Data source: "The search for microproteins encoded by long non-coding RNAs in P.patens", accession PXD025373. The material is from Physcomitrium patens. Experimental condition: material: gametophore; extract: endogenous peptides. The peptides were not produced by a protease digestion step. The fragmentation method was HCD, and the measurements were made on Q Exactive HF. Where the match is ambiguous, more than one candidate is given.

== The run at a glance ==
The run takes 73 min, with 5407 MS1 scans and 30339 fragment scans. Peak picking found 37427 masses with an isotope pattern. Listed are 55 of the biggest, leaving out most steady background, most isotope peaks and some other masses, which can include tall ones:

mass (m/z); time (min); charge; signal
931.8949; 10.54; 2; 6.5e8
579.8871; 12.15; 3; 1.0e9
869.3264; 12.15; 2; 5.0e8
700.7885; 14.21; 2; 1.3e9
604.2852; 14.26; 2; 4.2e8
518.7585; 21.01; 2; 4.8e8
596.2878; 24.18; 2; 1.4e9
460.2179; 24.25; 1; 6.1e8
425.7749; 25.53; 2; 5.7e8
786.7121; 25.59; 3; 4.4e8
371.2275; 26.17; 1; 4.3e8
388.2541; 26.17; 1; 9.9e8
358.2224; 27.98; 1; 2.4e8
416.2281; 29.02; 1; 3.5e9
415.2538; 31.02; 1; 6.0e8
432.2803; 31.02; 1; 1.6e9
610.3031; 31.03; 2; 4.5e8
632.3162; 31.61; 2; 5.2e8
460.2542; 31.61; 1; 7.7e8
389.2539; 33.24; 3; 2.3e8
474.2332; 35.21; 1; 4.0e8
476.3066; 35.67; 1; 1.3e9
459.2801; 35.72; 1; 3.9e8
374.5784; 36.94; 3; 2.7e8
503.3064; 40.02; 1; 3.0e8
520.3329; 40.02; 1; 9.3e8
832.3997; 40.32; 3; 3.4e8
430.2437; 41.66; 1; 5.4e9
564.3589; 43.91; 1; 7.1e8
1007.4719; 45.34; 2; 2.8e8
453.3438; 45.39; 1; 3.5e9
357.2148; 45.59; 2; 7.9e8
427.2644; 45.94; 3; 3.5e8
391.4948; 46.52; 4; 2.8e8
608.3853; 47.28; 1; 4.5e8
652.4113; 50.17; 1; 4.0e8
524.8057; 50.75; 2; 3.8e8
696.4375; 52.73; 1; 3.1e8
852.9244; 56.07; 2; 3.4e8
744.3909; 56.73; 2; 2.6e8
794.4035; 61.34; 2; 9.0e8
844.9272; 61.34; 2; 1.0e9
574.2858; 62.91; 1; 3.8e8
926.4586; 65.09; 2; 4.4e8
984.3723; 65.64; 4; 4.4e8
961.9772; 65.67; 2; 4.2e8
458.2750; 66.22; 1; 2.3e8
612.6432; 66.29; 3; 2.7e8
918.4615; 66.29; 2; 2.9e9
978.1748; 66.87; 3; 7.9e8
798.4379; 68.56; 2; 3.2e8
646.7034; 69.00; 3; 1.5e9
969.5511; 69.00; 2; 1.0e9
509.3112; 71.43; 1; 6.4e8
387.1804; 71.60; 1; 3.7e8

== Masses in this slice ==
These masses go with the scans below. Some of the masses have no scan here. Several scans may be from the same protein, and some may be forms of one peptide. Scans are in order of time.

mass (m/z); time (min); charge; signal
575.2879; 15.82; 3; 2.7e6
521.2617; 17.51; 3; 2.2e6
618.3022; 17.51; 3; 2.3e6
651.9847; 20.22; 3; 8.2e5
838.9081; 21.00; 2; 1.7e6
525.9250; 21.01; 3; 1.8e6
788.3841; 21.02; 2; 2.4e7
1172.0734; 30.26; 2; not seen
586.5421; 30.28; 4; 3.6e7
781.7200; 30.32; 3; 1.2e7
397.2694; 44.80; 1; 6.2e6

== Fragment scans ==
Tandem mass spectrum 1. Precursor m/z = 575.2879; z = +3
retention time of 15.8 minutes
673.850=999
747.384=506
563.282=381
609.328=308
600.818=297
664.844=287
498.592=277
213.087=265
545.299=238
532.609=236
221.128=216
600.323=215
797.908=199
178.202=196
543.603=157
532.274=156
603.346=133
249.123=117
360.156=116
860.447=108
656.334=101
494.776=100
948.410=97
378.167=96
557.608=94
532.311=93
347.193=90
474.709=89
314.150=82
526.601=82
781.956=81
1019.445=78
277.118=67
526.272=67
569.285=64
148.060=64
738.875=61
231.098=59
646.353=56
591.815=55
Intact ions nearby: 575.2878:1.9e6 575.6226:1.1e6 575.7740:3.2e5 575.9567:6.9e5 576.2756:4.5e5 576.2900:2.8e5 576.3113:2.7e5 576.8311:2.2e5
Top hit: [+42.0106]-STFEQTKEQAGKKAE (99%)
Identified fragments:
673.850  y12++
747.384  y13++
609.328  y11++
600.818  y11-NH3++
664.844  y12-H2O++
498.592  y13+++
213.087  b2-H2O
545.299  y10++
532.609  y14+++ M+1
221.128  int TF-CO
600.323  y11-H2O++
797.908  y14++
532.274  y14+++
603.346  y6
249.123  int TF
360.156  b3-H2O
860.447  y8
494.776  y9++
378.167  b3
532.311  y5
347.193  y3
277.118  int FE
569.285  parent-H2O+++
148.060  y1
738.875  y13-NH3++
231.098  b2

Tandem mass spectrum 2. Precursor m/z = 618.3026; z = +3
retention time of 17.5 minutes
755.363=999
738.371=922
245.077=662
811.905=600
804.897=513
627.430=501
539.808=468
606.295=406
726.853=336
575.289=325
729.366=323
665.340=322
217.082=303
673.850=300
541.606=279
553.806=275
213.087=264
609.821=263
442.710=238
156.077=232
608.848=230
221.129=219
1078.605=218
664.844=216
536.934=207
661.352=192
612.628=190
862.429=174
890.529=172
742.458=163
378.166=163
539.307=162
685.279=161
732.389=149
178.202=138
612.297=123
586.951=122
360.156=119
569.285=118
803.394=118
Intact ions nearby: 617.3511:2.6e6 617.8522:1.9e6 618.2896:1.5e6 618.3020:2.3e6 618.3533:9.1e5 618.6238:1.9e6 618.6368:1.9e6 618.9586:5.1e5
Relative to scan 1, the neutral mass is about 129.04 Da heavier. Recurring here: scan 1's b3. Shifted by that mass, divided by the ion's charge: that scan's y5 to 661.352 (y6 here), y6 to 732.389 (y7 here), y10++ to 609.821 (y11++ here), y11++ to 673.850 (y12++ here), y12++ to 738.371 (y13++ here).
Top hit: [+42.0106]-STFEQTKEQAGKKAEE (90%)
Identified fragments:
738.371  y13++
811.905  y14++
575.289  y15+++
729.366  y13-H2O++
665.340  y12-NH3++
673.850  y12++
541.606  y14+++
213.087  b2-H2O
609.821  y11++
664.844  y12-H2O++
661.352  y6
612.628  parent-NH3+++
862.429  y15++
378.166  b3
732.389  y7
612.297  parent-H2O+++
360.156  b3-H2O
803.394  y14-NH3++

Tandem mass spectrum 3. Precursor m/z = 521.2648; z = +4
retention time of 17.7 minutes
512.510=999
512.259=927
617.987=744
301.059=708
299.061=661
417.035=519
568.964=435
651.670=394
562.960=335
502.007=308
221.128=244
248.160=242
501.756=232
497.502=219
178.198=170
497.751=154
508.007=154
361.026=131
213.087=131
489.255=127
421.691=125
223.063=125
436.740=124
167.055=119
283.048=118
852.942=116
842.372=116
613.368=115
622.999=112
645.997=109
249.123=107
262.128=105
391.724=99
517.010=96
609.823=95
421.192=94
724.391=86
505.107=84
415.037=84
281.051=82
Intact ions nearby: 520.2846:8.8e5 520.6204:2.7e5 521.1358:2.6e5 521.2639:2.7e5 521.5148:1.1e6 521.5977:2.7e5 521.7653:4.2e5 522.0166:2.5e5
Against scan 2, this peptide measures about 229.14 Da heavier. Shifted by that mass, divided by the ion's charge: that scan's y11++ to 724.391 (y13++ here), y13++ to 852.942 (y15++ here), y14+++ to 617.987 (y16+++ here), y15+++ to 651.670 (y17+++ here).
Top hit: [+42.0106]-STFEQTKEQAGKKAEETK (90%)
Identified fragments:
617.987  y16+++
568.964  y15+++
651.670  y17+++
248.160  y2
213.087  b2-H2O
852.942  y15++
517.010  parent-NH3++++
609.823  y11++
724.391  y13++

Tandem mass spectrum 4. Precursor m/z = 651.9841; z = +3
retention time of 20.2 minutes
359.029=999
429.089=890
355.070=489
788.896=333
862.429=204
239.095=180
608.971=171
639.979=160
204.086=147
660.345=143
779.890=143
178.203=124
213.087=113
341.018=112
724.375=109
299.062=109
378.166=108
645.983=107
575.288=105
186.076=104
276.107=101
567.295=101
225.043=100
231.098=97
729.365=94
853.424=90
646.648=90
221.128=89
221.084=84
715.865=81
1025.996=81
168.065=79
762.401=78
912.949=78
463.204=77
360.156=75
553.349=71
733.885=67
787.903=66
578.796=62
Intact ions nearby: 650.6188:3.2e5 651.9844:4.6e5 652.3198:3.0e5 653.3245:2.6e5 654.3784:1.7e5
Against scan 2, this peptide measures about 101.04 Da heavier. The peaks in common include scan 2's b3. Shifted by that mass, divided by the ion's charge: that scan's y6 to 762.401 (y7 here), y11++ to 660.345 (y12++ here), y12++ to 724.375 (y13++ here), y14++ to 862.429 (y15++ here), y14+++ to 575.288 (y15+++ here).
Top hit: [+42.0106]-STFEQTKEQAGKKAEET (99%)
Identified fragments:
788.896  b14++
862.429  y15++
608.971  y16+++
660.345  y12++
779.890  b14-H2O++
213.087  b2-H2O
724.375  y13++
378.166  b3
645.983  parent-H2O+++
575.288  y15+++
231.098  b2
853.424  b15++
715.865  y13-NH3++
762.401  y7
912.949  y16++
360.156  b3-H2O

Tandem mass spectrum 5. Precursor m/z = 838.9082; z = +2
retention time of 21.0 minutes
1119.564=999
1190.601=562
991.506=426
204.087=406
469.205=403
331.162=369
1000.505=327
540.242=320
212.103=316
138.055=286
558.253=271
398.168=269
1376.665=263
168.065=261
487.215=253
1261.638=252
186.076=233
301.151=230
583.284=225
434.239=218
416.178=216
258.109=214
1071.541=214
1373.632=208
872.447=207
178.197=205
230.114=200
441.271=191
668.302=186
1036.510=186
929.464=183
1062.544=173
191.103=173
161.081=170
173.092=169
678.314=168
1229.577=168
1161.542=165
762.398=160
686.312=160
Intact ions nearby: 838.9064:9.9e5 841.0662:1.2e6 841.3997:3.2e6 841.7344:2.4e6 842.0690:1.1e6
Top hit: GTAADAAGATQDKASGLAT (99%)
Identified fragments:
1119.564  y12
1190.601  y13
991.506  y10
469.205  b6-H2O
540.242  b7-H2O
212.103  b3-H2O
558.253  b7
398.168  b5-H2O
1376.665  y15
487.215  b6
1261.638  y14
301.151  b4
416.178  b5
258.109  int AAD
1373.632  b16
872.447  y9-H2O
230.114  b3
668.302  b9-H2O
1062.544  y11
191.103  y2
173.092  y2-H2O
678.314  b16-H2O++
1229.577  b14
762.398  y8
686.312  b9

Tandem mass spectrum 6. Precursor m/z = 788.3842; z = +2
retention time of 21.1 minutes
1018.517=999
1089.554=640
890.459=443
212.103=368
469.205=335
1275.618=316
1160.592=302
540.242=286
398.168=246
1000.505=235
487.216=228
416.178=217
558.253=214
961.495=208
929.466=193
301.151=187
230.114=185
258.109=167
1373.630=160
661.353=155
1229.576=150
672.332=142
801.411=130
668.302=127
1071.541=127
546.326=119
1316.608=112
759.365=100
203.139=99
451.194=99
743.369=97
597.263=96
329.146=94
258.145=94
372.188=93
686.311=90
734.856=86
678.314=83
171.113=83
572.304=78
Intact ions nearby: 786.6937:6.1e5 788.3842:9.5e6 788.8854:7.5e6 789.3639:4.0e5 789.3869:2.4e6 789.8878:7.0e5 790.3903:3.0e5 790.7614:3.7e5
Relative to scan 5, this peptide measures about 101.05 Da lighter. Shared peaks include scan 5's b3, b4, b5, b6, b7, b9, b14 and b16. Shifted by that mass: that scan's y8 to 661.353 (y7 here), y10 to 890.459 (y9 here), y11 to 961.495 (y10 here), y12 to 1018.517 (y11 here), y13 to 1089.554 (y12 here).
Top hit: GTAADAAGATQDKASGLA (99%)
Identified fragments:
1018.517  y11
1089.554  y12
890.459  y9
212.103  b3-H2O
469.205  b6-H2O
1275.618  y14
1160.592  y13
540.242  b7-H2O
398.168  b5-H2O
1000.505  y11-H2O
487.216  b6
416.178  b5
558.253  b7
961.495  y10
301.151  b4
230.114  b3
258.109  int AAD
1373.630  b16
661.353  y7
1229.576  b14
668.302  b9-H2O
1071.541  y12-H2O
546.326  y6
1316.608  b15
203.139  y2
597.263  b8-H2O
329.146  int AADA
258.145  int SGL
372.188  int QDK
686.311  b9
734.856  b17-H2O++
678.314  b16-H2O++
171.113  int GL

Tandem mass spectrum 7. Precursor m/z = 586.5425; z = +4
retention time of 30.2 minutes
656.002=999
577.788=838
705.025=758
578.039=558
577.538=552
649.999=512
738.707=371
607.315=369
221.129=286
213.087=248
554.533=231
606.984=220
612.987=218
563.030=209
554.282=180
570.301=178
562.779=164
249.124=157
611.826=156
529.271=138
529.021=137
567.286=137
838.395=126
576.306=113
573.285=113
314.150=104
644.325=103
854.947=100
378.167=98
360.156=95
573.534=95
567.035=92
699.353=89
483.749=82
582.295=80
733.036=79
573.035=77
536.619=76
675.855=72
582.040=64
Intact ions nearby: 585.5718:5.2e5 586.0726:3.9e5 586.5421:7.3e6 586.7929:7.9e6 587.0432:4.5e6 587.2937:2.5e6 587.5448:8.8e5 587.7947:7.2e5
Relative to scan 3, this peptide measures about 261.11 Da heavier. Shifted by that mass, divided by the ion's charge: that scan's y13++ to 854.947 (y16++ here), y15+++ to 656.002 (y18+++ here), y16+++ to 705.025 (y19+++ here), y17+++ to 738.707 (y20+++ here).
Top hit: [+42.0106]-STFEQTKEQAGKKAEETKGFG (99%)
Identified fragments:
656.002  y18+++
705.025  y19+++
738.707  y20+++
221.129  int TF-CO
213.087  b2-H2O
554.533  y20++++ M+1
612.987  y17+++
554.282  y20++++
570.301  y16+++
249.124  int TF
611.826  y12++
529.271  y19++++ M+1
529.021  y19++++
838.395  y8
576.306  y11++
854.947  y16++
378.167  b3
360.156  b3-H2O
483.749  y9++
582.295  parent-H2O++++ M+1
536.619  y15+++
675.855  y13++
582.040  parent-H2O++++

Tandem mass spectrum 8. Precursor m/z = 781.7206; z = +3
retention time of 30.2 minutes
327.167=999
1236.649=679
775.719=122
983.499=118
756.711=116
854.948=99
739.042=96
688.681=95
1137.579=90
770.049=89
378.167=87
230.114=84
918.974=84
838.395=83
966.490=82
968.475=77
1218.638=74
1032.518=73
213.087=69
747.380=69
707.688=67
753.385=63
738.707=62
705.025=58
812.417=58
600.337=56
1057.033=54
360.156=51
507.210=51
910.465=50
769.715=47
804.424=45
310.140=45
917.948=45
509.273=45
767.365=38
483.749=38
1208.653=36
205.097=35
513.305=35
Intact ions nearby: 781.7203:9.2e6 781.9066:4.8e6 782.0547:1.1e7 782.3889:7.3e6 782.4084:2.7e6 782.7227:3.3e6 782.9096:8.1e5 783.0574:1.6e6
The same neutral mass as scan 7, at another charge and at about the same time. Shared peaks include that scan's b3, y8, y9++, y16++, y19+++ and y20+++.
Top hit: [+42.0106]-STFEQTKEQAGKKAEETKGFG (99%)
Identified fragments:
775.719  parent-H2O+++
983.499  y18++
854.948  y16++
739.042  y20+++ M+1
378.167  b3
918.974  y17++
838.395  y8
966.490  y9
968.475  b17++
1032.518  b18++
213.087  b2-H2O
753.385  b13++
738.707  y20+++
705.025  y19+++
1057.033  y19++
360.156  b3-H2O
507.210  b4
910.465  y17-NH3++
804.424  y15++
917.948  b16++
509.273  y5
767.365  y7
483.749  y9++
205.097  y2-H2O
Probable co-eluting peptide: VADKVSPDPEVVPPN, 2+, precursor 781.91. Ions: y2 230.114, y3 327.167, b5 513.305, b6 600.337, b8 812.417, b11 1137.579, b12 1236.649

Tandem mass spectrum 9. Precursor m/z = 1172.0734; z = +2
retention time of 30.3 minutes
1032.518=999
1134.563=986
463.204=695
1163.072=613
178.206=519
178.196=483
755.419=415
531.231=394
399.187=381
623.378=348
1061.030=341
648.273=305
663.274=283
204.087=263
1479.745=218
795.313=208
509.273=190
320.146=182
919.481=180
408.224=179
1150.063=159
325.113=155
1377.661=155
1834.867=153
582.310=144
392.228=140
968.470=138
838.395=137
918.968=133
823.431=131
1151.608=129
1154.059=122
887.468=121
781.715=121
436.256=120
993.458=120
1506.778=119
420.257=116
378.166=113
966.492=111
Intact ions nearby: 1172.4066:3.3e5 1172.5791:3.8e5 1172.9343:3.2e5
Same neutral mass as scan 8, at another charge and at about the same time. Recurring here: scan 8's b3, b17++, b18++, y5, y8 and y9.
Top hit: [+42.0106]-STFEQTKEQAGKKAEETKGFG (99%)
Identified fragments:
1032.518  b18++
1134.563  b20++
1163.072  parent-H2O++
1061.030  b19++
1479.745  y14
509.273  y5
408.224  y4
1377.661  b12
968.470  b17++
838.395  y8
1151.608  y11
993.458  b8
378.166  b3
966.492  y9

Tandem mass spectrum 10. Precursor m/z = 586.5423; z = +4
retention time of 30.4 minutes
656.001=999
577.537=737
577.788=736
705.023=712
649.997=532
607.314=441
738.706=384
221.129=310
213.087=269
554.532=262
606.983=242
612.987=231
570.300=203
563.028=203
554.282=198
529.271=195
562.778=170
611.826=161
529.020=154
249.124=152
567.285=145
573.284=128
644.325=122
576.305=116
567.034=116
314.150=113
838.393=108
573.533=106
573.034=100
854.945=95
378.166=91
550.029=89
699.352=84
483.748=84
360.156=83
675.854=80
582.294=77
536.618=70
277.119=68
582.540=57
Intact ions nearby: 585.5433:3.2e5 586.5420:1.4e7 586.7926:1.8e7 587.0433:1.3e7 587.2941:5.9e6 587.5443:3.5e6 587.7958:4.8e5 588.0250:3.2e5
Same neutral mass as scan 8, in a different charge state and at about the same time. Recurring here: that scan's b3, y8, y9++, y16++, y19+++ and y20+++.
Top hit: [+42.0106]-STFEQTKEQAGKKAEETKGFG (99%)
Identified fragments:
656.001  y18+++
705.023  y19+++
738.706  y20+++
221.129  int TF-CO
213.087  b2-H2O
554.532  y20++++ M+1
612.987  y17+++
570.300  y16+++
554.282  y20++++
529.271  y19++++ M+1
611.826  y12++
529.020  y19++++
249.124  int TF
576.305  y11++
838.393  y8
854.945  y16++
378.166  b3
483.748  y9++
360.156  b3-H2O
675.854  y13++
536.618  y15+++
277.119  int FE

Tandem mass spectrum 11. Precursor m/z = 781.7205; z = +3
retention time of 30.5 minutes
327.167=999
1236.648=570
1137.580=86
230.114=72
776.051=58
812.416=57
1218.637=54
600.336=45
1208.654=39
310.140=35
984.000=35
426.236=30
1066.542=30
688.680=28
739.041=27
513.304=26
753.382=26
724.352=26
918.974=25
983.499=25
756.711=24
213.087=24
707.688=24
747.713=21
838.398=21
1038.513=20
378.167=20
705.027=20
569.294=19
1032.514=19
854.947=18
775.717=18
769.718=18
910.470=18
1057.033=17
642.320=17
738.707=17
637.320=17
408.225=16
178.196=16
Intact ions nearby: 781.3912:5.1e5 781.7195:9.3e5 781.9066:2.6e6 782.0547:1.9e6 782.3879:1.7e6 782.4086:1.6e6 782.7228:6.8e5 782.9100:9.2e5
Same precursor as scan 8 and at about the same time. Recurring here: that scan's b18++, y8, y16++, y17++, y18++, y19++, y19+++ and y20+++.
Top hit: [+42.0106]-STFEQTKEQAGKKAEETKGFG (90%)
Identified fragments:
776.051  parent-NH3+++
984.000  y18++ M+1
739.041  y20+++ M+1
753.382  b13++
918.974  y17++
983.499  y18++
213.087  b2-H2O
838.398  y8
378.167  b3
705.027  y19+++
1032.514  b18++
854.947  y16++
775.717  parent-H2O+++
910.470  y17-NH3++
1057.033  y19++
738.707  y20+++
408.225  y4
Probable co-eluting peptide: VADKVSPDPEVVPPN, 2+, precursor 781.91. Ions: y2 230.114, y3 327.167, y4 426.236, b5 513.304, b6 600.336, b8 812.416, b10 1038.513, b11 1137.580, b12 1236.648

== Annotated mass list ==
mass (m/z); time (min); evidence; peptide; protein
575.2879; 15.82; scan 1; [+42.0106]-STFEQTKEQAGKKAE; Uncharacterized protein (A9TMN8)
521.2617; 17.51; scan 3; [+42.0106]-STFEQTKEQAGKKAEETK; Uncharacterized protein (A9TMN8)
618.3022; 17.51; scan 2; [+42.0106]-STFEQTKEQAGKKAEE; Uncharacterized protein (A9TMN8)
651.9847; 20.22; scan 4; [+42.0106]-STFEQTKEQAGKKAEET; Uncharacterized protein (A9TMN8)
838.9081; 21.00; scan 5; GTAADAAGATQDKASGLAT; Uncharacterized protein (A9TMN8)
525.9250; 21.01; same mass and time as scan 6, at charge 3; GTAADAAGATQDKASGLA; Uncharacterized protein (A9TMN8)
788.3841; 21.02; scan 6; GTAADAAGATQDKASGLA; Uncharacterized protein (A9TMN8)
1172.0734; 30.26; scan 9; [+42.0106]-STFEQTKEQAGKKAEETKGFG; Uncharacterized protein (A9TMN8)
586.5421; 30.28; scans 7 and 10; [+42.0106]-STFEQTKEQAGKKAEETKGFG; Uncharacterized protein (A9TMN8)
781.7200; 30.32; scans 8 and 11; [+42.0106]-STFEQTKEQAGKKAEETKGFG; Uncharacterized protein (A9TMN8)
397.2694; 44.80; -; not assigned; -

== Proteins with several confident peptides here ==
- Scans 1, 2, 3, 4, 5, 6, 7, 8, 9, 10 and 11: 7 peptides of Uncharacterized protein (LOC112280824, A9TMN8). These scans cover residues 2-22 and 129-147 of its 197 residues.